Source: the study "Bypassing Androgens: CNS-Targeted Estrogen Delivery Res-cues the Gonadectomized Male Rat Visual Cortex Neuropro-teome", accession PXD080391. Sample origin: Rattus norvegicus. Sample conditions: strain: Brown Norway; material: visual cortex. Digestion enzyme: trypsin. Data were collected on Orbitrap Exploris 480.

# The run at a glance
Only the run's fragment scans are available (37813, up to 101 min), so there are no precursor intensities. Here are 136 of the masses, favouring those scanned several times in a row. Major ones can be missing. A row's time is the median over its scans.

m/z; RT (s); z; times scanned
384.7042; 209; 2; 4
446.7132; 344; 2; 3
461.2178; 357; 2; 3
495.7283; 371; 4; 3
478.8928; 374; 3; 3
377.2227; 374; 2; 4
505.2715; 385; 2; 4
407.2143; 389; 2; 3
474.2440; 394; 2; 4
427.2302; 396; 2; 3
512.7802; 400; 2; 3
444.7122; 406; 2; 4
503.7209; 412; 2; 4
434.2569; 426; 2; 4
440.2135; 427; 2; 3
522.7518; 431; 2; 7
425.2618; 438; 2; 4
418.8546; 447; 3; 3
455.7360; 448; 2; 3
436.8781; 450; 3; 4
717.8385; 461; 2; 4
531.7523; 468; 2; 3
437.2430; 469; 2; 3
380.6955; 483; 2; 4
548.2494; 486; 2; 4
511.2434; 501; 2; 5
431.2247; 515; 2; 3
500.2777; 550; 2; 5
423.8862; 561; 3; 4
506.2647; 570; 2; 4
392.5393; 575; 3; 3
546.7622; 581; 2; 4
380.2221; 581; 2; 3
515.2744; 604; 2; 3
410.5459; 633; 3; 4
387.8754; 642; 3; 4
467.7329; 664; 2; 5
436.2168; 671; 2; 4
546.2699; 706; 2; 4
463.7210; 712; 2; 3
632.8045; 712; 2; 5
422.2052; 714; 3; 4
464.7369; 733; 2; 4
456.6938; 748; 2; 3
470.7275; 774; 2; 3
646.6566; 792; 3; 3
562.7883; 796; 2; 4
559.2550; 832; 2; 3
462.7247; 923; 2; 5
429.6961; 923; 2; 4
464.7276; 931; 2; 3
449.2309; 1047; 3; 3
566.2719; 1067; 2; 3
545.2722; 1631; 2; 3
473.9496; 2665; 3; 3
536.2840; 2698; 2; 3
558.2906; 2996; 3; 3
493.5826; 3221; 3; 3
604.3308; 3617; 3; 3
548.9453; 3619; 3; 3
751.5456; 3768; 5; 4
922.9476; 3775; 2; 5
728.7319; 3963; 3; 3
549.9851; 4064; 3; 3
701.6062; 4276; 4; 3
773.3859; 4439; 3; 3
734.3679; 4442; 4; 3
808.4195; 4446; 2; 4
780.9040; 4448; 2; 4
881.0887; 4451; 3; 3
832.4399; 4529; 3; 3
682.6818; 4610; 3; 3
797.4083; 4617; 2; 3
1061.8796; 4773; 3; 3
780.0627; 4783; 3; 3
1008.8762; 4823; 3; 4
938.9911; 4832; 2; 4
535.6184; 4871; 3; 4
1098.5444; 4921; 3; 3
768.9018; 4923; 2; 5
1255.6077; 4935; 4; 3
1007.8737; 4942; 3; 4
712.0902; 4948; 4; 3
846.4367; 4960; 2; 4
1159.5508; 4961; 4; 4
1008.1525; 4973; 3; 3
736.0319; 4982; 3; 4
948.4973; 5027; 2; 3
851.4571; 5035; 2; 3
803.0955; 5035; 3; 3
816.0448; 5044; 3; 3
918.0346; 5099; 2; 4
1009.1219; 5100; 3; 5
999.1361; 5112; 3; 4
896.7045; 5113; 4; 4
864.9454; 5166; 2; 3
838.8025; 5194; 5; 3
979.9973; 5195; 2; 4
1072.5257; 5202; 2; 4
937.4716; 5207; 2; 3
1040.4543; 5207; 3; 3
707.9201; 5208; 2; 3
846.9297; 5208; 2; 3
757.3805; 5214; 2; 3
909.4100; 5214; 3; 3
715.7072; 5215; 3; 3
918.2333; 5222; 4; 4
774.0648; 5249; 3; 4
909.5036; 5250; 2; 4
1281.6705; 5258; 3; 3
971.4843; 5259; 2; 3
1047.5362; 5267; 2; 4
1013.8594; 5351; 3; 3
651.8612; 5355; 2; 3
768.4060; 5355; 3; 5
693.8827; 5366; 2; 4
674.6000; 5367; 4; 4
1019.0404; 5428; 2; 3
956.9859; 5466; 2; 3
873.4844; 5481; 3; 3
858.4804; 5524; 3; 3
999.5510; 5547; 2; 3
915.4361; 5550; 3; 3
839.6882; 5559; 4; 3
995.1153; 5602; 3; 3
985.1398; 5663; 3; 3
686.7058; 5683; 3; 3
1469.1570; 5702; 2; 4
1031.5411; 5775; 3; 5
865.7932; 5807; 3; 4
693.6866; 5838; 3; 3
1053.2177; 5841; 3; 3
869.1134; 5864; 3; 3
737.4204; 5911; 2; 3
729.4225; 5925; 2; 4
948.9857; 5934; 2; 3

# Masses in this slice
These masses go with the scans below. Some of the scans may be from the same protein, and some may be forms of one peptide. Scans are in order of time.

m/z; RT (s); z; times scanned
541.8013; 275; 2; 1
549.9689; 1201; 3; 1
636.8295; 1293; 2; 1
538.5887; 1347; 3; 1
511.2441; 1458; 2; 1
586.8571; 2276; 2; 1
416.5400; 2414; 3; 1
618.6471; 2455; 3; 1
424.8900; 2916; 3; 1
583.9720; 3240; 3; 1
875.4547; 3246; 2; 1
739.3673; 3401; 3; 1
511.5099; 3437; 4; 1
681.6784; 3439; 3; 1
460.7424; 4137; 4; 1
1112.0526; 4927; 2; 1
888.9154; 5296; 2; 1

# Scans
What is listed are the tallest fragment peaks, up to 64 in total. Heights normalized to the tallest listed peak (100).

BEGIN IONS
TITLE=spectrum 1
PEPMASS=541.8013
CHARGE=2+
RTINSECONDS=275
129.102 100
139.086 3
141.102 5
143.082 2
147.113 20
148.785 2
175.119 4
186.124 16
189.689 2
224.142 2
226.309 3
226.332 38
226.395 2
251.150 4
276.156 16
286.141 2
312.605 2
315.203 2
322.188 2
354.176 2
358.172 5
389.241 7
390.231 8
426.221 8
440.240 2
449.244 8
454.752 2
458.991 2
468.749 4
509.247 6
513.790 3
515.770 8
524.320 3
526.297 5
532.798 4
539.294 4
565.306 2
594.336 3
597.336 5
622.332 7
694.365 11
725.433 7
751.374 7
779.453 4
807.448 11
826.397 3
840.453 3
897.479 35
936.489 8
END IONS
Interpreted peaks:
y1	147.113
y2	276.156
y3	389.241
y4	526.297
y5	597.336
y6	725.433
y7	840.453
y8	897.479
y8++	449.244
b2	186.124
b4	358.172
b7	694.365
b8	807.448
b9	936.489
b9++	468.749
y1-H2O	129.102
y8-H2O++	440.240
b6-H2O	539.294
a8	779.453
precursor-H2O++	532.798
int. HI	251.150
int. AHI	322.188
Potential peptides:
1. GKGDKAHIEK (prob. 0.99)
From: 60 kDa heat shock protein, mitochondrial (Hspd1, P63039)

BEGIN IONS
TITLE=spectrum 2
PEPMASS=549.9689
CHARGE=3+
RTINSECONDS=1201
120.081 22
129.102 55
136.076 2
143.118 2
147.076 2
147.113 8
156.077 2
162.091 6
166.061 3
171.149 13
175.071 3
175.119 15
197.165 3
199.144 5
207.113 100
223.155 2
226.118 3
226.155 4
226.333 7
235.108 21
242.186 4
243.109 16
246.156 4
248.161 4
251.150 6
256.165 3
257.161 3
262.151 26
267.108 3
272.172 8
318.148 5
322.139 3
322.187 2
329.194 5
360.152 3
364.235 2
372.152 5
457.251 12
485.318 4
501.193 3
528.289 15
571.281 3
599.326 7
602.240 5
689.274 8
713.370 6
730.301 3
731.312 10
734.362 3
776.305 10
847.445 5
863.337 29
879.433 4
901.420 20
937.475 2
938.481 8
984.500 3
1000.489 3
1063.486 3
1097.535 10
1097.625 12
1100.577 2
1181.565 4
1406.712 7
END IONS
Interpreted peaks:
y1	175.119
y3	329.194
y5	457.251
y6	528.289
y7	599.326
y8	713.370
y10	938.481
y12	1181.565
y14	1406.712
b2	242.186
Potential peptides:
1. KLPKNEPQNAAGAPGR (prob. 0.90)
From: small monomeric GTPase (Rab5c, F7ERX6)
Looks chimeric with: SFSSSTEEHS, charge 2, m/z 549.22; its peaks: b2 235.108, y2 243.109, b3 322.139, y3 372.152, y4 501.193, y5 602.240, y6 689.274, y7 776.305, y8 863.337

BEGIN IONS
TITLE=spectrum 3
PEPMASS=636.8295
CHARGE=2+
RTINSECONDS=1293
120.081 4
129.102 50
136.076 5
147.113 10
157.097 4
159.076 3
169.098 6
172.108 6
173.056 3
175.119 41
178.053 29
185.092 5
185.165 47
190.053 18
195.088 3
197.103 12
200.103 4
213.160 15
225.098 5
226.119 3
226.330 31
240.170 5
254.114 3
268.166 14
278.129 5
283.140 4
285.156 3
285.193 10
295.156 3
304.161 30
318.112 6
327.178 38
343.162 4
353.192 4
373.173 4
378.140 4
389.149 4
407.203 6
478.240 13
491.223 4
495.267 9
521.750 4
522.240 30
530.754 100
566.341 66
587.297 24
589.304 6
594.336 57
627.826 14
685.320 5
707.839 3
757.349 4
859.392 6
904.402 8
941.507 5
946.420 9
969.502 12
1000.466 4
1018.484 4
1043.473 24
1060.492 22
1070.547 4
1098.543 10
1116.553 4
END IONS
Interpreted peaks:
y1	175.119
y2	304.161
y4	589.304
y9	1060.492
y9++	530.754
y10++	587.297
b2	213.160
b9	969.502
b10	1098.543
y7-NH3	859.392
y8-NH3	946.420
y9-NH3	1043.473
y9-H2O++	521.750
y9-NH3++	522.240
a2	185.165
a9	941.507
a10	1070.547
precursor-H2O++	627.826
int. PS-CO	157.097
int. SA	159.076
int. PS	185.092
int. PSSA	343.162
Potential peptides:
1. VLPSSAEREER (prob. 0.99)
From: KIAA1671 homolog (Kiaa1671, A0A8I6AS67)

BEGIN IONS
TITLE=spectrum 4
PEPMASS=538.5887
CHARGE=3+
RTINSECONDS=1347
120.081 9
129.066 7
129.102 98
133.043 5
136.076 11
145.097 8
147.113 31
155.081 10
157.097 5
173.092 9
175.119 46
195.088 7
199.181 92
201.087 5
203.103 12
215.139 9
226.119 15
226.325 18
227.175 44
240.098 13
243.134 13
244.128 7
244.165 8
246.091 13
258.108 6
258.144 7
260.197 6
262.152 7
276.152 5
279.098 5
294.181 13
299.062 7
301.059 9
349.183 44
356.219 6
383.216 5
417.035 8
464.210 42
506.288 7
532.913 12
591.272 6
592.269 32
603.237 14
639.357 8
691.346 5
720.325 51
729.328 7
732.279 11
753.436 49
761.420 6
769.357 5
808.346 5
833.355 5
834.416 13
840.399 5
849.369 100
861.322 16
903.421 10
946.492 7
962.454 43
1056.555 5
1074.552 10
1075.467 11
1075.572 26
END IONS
Interpreted peaks:
y1	175.119
y6	753.436
y12++	729.328
b5	603.237
b6	732.279
b7	861.322
b12++	720.325
y5-NH3	639.357
precursor-NH3+++	532.913
Potential peptides:
1. RDESDEEPPRVER (prob. 0.90)
From: KIAA1671 homolog (Kiaa1671, A0A8I6AS67)

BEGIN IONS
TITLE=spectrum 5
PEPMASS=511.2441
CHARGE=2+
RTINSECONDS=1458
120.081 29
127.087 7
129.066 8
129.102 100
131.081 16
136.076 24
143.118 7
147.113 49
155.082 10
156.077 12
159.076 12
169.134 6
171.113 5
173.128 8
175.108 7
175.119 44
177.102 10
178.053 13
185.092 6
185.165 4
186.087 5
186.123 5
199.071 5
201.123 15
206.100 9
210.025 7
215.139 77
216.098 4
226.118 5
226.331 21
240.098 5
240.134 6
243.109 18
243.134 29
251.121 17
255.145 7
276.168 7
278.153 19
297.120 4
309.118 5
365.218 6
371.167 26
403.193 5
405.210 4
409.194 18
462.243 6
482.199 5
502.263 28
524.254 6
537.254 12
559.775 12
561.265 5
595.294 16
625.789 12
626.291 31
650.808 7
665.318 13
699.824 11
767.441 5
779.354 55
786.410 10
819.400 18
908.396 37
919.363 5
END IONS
Interpreted peaks:
y1	147.113
y2	278.153
y3	409.194
y4	537.254
y6	779.354
y7	908.396
b2	243.134
y1-H2O	129.102
a2	215.139
int. NQQ	371.167
Potential peptides:
1. LENQQMMK (prob. 0.99)
From: Kinesin-like protein (Kif3b, A0ABK0LAF7)

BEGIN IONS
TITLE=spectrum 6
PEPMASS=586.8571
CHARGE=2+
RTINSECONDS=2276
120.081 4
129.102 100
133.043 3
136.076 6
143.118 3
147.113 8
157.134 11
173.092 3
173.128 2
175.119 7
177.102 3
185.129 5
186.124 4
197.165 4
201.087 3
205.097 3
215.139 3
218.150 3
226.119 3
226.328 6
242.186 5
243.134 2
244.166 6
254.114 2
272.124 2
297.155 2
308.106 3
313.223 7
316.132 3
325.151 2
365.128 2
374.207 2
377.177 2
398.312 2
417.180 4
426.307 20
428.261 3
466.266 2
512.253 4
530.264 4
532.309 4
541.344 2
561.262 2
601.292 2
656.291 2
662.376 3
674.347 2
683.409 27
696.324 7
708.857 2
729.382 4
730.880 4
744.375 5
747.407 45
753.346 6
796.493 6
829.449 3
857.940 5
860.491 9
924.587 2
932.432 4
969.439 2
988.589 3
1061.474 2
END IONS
Interpreted peaks:
y1	147.113
y2	218.150
y7	747.407
y7++	374.207
y8	860.491
y9	988.589
b2	185.129
b3	313.223
b4	426.307
y1-H2O	129.102
y7-CH4SO	683.409
y8-CH4SO	796.493
y9-CH4SO	924.587
a2	157.134
a4	398.312
int. PAM(ox)	316.132
int. PAM(ox)T	417.180
int. PAM(ox)TI	530.264
Potential peptides:
1. ALKIPAM(ox)TIAK (prob. 0.99)
From: 60 kDa heat shock protein, mitochondrial (Hspd1, P63039)

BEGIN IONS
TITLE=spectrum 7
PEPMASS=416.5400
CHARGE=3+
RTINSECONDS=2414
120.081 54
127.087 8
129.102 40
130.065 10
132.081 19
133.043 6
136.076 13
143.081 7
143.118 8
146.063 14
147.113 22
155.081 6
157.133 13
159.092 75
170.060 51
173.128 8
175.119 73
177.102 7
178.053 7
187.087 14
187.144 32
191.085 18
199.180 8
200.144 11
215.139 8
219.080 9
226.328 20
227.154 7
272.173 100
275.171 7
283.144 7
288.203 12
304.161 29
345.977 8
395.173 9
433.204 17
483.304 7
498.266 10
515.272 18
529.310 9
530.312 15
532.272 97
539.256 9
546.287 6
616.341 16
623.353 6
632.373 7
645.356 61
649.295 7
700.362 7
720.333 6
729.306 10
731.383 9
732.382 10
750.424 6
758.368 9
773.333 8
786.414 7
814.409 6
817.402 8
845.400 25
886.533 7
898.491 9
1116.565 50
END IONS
Interpreted peaks:
y1	175.119
y2	272.173
y4	498.266
y7	898.491
y8++	515.272
y9	1116.565
b2	219.080
y6-NH3	750.424
a2	191.085
int. MMIR	532.272
Potential peptides:
1. MSMMIRPEPR (prob. 0.99)
From: Kinesin-like protein (Kif3b, A0ABK0LAF7)

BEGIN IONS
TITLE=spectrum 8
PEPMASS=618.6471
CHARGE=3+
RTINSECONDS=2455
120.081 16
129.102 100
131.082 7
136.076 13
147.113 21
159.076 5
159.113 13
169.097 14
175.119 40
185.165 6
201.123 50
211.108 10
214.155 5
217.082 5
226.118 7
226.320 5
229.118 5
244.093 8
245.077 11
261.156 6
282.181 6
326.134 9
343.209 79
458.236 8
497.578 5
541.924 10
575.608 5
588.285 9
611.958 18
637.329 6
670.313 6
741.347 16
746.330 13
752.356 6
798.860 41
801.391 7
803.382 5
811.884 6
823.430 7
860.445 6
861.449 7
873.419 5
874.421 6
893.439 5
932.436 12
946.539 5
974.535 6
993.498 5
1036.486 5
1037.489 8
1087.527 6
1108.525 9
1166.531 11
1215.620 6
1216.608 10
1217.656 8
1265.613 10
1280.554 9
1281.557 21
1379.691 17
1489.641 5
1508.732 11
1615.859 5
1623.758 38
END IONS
Interpreted peaks:
y1	175.119
y5	588.285
y7	801.391
y8	932.436
b7	823.430
b2-H2O	169.097
a2	159.113
Potential peptides:
1. SVKEIEHVMNVGNQNR (prob. 0.90)
From: Kinesin-like protein (Kif3b, A0ABK0LAF7)
Looks chimeric with: EVDEYKNFRPDDPAR, charge 3, m/z 617.63; its peaks: b2 229.118, y3 343.209, y4 458.236, y6 670.313, y9 1087.527, y10 1215.620

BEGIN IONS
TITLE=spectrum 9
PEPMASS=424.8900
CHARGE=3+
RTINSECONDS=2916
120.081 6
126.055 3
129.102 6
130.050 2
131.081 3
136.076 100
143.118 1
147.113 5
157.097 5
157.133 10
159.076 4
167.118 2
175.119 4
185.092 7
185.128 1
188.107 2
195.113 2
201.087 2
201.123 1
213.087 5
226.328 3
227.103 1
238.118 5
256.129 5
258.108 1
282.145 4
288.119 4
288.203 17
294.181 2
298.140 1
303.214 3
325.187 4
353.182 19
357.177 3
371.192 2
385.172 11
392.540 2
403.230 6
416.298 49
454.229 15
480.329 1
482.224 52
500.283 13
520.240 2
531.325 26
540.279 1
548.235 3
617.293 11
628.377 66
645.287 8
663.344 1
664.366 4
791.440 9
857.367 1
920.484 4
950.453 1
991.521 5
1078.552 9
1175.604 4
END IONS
Interpreted peaks:
y1	175.119
y2	288.203
y3	403.230
y4	531.325
b3	371.192
b3-H2O	353.182
b4-H2O	482.224
Potential peptides:
1. EIQENQKDLR (prob. 0.99)
From: UDP-glucose glycoprotein glucosyltransferase 2 (ENSRNOG00000063112, A0A8I6AAP2)

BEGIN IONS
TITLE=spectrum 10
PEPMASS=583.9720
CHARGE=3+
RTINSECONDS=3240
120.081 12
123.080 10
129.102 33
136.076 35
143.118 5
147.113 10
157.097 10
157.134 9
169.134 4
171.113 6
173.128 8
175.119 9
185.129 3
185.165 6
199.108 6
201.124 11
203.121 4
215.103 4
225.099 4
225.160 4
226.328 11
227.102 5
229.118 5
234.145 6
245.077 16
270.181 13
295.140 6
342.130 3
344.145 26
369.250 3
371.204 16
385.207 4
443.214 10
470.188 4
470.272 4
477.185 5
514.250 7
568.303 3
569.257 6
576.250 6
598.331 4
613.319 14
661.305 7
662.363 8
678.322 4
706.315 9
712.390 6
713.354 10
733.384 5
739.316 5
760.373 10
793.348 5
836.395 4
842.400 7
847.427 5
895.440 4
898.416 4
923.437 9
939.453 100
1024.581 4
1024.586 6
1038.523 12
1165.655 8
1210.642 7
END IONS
Interpreted peaks:
y1	147.113
y2	234.145
y3	371.204
y4	470.272
y5	598.331
y6	713.354
y7	842.400
y8	939.453
y9	1038.523
b2	157.097
b3	270.181
b4	369.250
b6	613.319
b7	712.390
a2	129.102
int. GL-CO	143.118
int. GL	171.113
int. PE-CO	199.108
int. EV-CO	201.124
int. VD	215.103
int. HS	225.099
int. PE	227.102
int. EV	229.118
int. DE	245.077
int. PED	342.130
int. VDE	344.145
int. GLVD	385.207
int. VDEV	443.214
int. PEDQ	470.188
int. PEDQV	569.257
int. PEDQVH	706.315
Potential peptides:
1. VGLVDEVVPEDQVHSK (prob. 0.99)
From: Enoyl-CoA delta isomerase 1, mitochondrial (Eci1, P23965)

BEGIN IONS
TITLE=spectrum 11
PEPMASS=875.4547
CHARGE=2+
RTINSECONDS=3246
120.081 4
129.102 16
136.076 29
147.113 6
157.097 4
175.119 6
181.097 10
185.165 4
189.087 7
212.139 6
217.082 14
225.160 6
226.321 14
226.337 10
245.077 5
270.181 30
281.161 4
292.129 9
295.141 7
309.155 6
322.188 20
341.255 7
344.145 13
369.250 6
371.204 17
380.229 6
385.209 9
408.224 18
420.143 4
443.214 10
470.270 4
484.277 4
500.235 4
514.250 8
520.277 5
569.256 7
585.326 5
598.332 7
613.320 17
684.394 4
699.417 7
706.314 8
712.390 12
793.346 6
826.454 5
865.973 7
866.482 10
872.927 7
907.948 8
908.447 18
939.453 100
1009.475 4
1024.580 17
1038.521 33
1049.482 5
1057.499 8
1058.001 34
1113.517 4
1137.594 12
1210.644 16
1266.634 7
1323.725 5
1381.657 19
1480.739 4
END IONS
The same neutral mass as scan 10, in a different charge state and at about the same time. The peaks in common include that scan's b6, b7, y1, y3, y4, y5, y8 and y9.
Interpreted peaks:
y1	147.113
y3	371.204
y4	470.270
y5	598.332
y8	939.453
y9	1038.521
y10	1137.594
y11	1266.634
y12	1381.657
y13	1480.739
b2	157.097
b3	270.181
b4	369.250
b5	484.277
b6	613.320
b7	712.390
a2	129.102
a4	341.255
a6	585.326
a7	684.394
int. DE-CO	217.082
int. DE	245.077
int. VDE	344.145
int. GLVD	385.209
int. VDEV	443.214
int. PEDQV	569.256
int. PEDQVH	706.314
Potential peptides:
1. VGLVDEVVPEDQVHSK (prob. 0.99)
From: Enoyl-CoA delta isomerase 1, mitochondrial (Eci1, P23965)

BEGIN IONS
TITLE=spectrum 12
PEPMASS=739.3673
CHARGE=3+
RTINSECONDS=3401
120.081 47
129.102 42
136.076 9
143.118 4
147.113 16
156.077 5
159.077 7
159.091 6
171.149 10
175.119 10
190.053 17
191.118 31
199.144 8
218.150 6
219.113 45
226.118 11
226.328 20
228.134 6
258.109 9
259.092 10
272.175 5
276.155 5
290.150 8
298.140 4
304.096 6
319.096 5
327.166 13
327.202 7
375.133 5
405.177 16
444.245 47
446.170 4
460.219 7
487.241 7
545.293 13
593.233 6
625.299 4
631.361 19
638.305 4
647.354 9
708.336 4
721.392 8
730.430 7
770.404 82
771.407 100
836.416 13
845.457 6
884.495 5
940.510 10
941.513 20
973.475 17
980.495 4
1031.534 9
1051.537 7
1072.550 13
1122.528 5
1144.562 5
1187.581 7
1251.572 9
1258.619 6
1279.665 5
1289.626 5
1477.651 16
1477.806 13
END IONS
Interpreted peaks:
y1	147.113
y2	218.150
y7	721.392
y8	836.416
y9	973.475
y9++	487.241
y10	1072.550
b2	159.077
b11	1144.562
y1-H2O	129.102
imm(F)	120.081
imm(Y)	136.076
Potential peptides:
1. TGISEGHTVYVVHDGFEGLAK (prob. 0.90)
From: ATP-dependent 6-phosphofructokinase, liver type (Pfkl, P30835)
Looks chimeric with: FAADMGIPQTPAEK, charge 2, m/z 738.36; its peaks: b2 219.113, y2 276.155, b3 290.150, b4 405.177, y4 444.245, y5 545.293, y7 770.404, y9 940.510

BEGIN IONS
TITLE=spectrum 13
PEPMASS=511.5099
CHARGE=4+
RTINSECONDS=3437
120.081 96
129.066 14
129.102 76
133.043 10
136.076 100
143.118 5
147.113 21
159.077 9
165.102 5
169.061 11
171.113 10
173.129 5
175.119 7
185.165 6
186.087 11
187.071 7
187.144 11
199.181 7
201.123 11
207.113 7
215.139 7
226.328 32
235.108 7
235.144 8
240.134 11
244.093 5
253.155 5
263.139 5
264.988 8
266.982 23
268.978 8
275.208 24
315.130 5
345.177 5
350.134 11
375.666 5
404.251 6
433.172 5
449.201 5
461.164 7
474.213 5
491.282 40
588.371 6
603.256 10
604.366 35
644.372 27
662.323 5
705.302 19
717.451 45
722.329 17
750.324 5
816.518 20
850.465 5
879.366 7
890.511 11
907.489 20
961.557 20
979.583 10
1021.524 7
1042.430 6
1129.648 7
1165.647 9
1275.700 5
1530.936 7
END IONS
Interpreted peaks:
y1	147.113
y2	275.208
y3	404.251
y4	491.282
y5	604.366
y6	717.451
y7	816.518
y8	979.583
y10	1165.647
b2	186.087
b4	474.213
b5	603.256
b6	750.324
b6++	375.666
y1-H2O	129.102
y11-H2O	1275.700
b2-NH3	169.061
a6	722.329
int. DA-CO	159.077
int. LS-CO	173.129
int. DA	187.071
int. LS	201.123
int. AY-CO	207.113
int. AY	235.108
int. YV-CO	235.144
int. QD	244.093
int. YV	263.139
int. QDA	315.130
int. SEK	345.177
int. DAY	350.134
int. DAYV	449.201
imm(F)	120.081
imm(C(cam))	133.043
imm(Y)	136.076
Potential peptides:
1. GQKC(cam)EFQDAYVLLSEKK (prob. 0.99)
From: 60 kDa heat shock protein, mitochondrial (Hspd1, P63039)

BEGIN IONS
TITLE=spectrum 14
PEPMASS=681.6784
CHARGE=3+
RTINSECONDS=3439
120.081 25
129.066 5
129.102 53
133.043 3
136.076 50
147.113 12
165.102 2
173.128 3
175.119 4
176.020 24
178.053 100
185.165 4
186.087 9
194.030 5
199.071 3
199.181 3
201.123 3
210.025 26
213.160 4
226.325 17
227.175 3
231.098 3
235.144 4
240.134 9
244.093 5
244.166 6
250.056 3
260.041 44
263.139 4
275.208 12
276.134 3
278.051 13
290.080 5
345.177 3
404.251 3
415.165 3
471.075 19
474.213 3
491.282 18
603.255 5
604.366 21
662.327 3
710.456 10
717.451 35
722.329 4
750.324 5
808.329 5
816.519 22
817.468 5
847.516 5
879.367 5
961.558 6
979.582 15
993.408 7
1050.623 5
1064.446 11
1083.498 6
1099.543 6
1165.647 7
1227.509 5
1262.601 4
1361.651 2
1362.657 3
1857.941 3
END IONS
Same neutral mass as scan 13, at another charge and at about the same time. Shared peaks include that scan's y2, y3, y4, y5, y6, y7, y8 and y10.
Interpreted peaks:
y1	147.113
y2	275.208
y3	404.251
y4	491.282
y5	604.366
y6	717.451
y7	816.519
y8	979.582
y9	1050.623
y10	1165.647
y15	1857.941
b2	186.087
b4	474.213
b5	603.255
b6	750.324
b8	993.408
b9	1064.446
b10	1227.509
y1-H2O	129.102
a6	722.329
int. SEK	345.177
imm(F)	120.081
imm(C(cam))	133.043
imm(Y)	136.076
Potential peptides:
1. GQKC(cam)EFQDAYVLLSEKK (prob. 0.99)
From: 60 kDa heat shock protein, mitochondrial (Hspd1, P63039)

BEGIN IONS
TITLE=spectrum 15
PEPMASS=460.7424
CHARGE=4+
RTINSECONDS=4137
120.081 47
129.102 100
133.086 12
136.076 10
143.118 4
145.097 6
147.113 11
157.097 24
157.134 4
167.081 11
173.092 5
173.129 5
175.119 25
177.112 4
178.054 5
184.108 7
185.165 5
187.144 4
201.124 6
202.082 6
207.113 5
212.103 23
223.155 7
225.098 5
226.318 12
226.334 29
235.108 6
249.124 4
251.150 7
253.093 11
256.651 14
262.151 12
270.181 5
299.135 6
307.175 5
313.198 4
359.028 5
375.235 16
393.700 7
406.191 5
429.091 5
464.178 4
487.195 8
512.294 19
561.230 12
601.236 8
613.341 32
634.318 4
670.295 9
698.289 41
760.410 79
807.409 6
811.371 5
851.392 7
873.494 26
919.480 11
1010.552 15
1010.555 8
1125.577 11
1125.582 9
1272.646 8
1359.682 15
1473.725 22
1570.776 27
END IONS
Interpreted peaks:
y1	175.119
y2	262.151
y3	375.235
y4	512.294
y4++	256.651
y5	613.341
y5++	307.175
y6	760.410
y7	873.494
y8	1010.552
y9	1125.582
y10	1272.646
y11	1359.682
y12	1473.725
y13	1570.776
b2	157.097
b3	270.181
a2	129.102
int. IS-CO	173.129
int. PN-CO	184.108
int. IS	201.124
int. NS	202.082
int. SF-CO	207.113
int. PN	212.103
int. HI-CO	223.155
int. DH-CO	225.098
int. SF	235.108
int. FT	249.124
int. HI	251.150
int. DH	253.093
int. PNS	299.135
int. NSFD	464.178
int. SFDH	487.195
int. PNSFD	561.230
int. PNSFDH	698.289
imm(F)	120.081
Potential peptides:
1. GVIPNSFDHIFTHISR (prob. 0.99)
From: Kinesin-like protein (Kif3b, A0ABK0LAF7)

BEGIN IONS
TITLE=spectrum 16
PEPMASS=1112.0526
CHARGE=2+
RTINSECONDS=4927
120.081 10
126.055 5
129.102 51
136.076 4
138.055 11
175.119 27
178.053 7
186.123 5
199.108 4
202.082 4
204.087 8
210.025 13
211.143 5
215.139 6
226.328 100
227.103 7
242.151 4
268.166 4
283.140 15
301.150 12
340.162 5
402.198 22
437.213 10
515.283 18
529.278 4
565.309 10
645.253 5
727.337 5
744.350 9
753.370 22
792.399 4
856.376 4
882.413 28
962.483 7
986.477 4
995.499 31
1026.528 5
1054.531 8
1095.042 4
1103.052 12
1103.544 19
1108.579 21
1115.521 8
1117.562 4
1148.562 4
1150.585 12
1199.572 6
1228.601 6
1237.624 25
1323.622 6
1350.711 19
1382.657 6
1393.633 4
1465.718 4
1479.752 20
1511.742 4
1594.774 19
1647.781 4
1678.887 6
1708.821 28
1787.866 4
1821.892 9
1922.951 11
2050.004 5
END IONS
Interpreted peaks:
y1	175.119
y3	437.213
y4	565.309
y6	753.370
y7	882.413
y8	995.499
y9	1108.579
y10	1237.624
y11	1350.711
y12	1479.752
y13	1594.774
y14	1708.821
y15	1821.892
y16	1922.951
y18++	1054.531
b3	301.150
b4	402.198
b5	515.283
b7	744.350
b9	986.477
b10	1115.521
b11	1228.601
b3-H2O	283.140
b8-NH3	856.376
precursor-H2O++	1103.052
precursor-NH3++	1103.544
int. GK	186.123
int. TL	215.139
imm(F)	120.081
Potential peptides:
1. DGKTLNDELEIIEGMKFDR (prob. 0.99)
From: 60 kDa heat shock protein, mitochondrial (Hspd1, P63039)

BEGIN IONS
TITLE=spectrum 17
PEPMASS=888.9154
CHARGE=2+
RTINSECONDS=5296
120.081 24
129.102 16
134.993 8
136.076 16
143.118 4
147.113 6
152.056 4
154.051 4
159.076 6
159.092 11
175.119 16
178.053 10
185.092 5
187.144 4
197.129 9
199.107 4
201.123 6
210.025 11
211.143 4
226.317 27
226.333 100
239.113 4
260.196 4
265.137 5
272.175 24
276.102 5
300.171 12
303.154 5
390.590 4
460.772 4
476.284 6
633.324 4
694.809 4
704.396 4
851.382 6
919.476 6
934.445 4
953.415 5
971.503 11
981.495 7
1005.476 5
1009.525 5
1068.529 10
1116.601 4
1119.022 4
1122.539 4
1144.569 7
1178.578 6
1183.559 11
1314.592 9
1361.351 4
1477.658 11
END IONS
Interpreted peaks:
y1	175.119
y4	476.284
y6	704.396
y8	981.495
y9	1068.529
y10	1183.559
y11	1314.592
y12	1477.658
b2	300.171
a2	272.175
imm(Y)	136.076
imm(W)	159.092
Potential peptides:
1. WLYMDSNYLDTLSR (prob. 0.99)
From: SLIT and NTRK-like family, member 1 (Slitrk1, D3Z8D8)

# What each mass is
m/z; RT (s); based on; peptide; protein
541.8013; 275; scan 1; GKGDKAHIEK; Hspd1
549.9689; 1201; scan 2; KLPKNEPQNAAGAPGR; Rab5c
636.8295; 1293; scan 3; VLPSSAEREER; KIAA1671 homolog (A0A8I6AS67)
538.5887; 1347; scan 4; RDESDEEPPRVER; KIAA1671 homolog (A0A8I6AS67)
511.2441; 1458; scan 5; LENQQMMK; Kif3b
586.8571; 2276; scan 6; ALKIPAM(ox)TIAK; Hspd1
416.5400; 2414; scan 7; MSMMIRPEPR; Kif3b
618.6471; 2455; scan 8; SVKEIEHVMNVGNQNR; Kif3b
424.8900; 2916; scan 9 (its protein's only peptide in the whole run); EIQENQKDLR; UDP-glucose glycoprotein glucosyltransferase 2 (A0A8I6AAP2) (rests on one peptide)
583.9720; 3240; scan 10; VGLVDEVVPEDQVHSK; Eci1
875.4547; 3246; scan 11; VGLVDEVVPEDQVHSK; Eci1
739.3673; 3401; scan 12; TGISEGHTVYVVHDGFEGLAK; Pfkl
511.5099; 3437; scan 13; GQKC(cam)EFQDAYVLLSEKK; Hspd1
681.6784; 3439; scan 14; GQKC(cam)EFQDAYVLLSEKK; Hspd1
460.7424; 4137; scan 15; GVIPNSFDHIFTHISR; Kif3b
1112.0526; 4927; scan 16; DGKTLNDELEIIEGMKFDR; Hspd1
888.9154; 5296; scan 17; WLYMDSNYLDTLSR; Slitrk1

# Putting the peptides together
- Scans 1, 6, 13, 14 and 16: 4 peptides of 60 kDa heat shock protein, mitochondrial (Hspd1, P63039). These scans cover residues 203-221, 234-250, 360-369 and 471-481 of its 573 residues.
- Scans 3 and 4: 2 peptides of KIAA1671 homolog (Kiaa1671, A0A8I6AS67). These scans cover residues 280-292 and 351-361 of its 386 residues.
- Scans 5, 7, 8 and 15: 4 peptides of Kinesin-like protein (Kif3b, A0ABK0LAF7). These scans cover residues 117-132, 186-201, 620-627 and 645-654 of its 747 residues.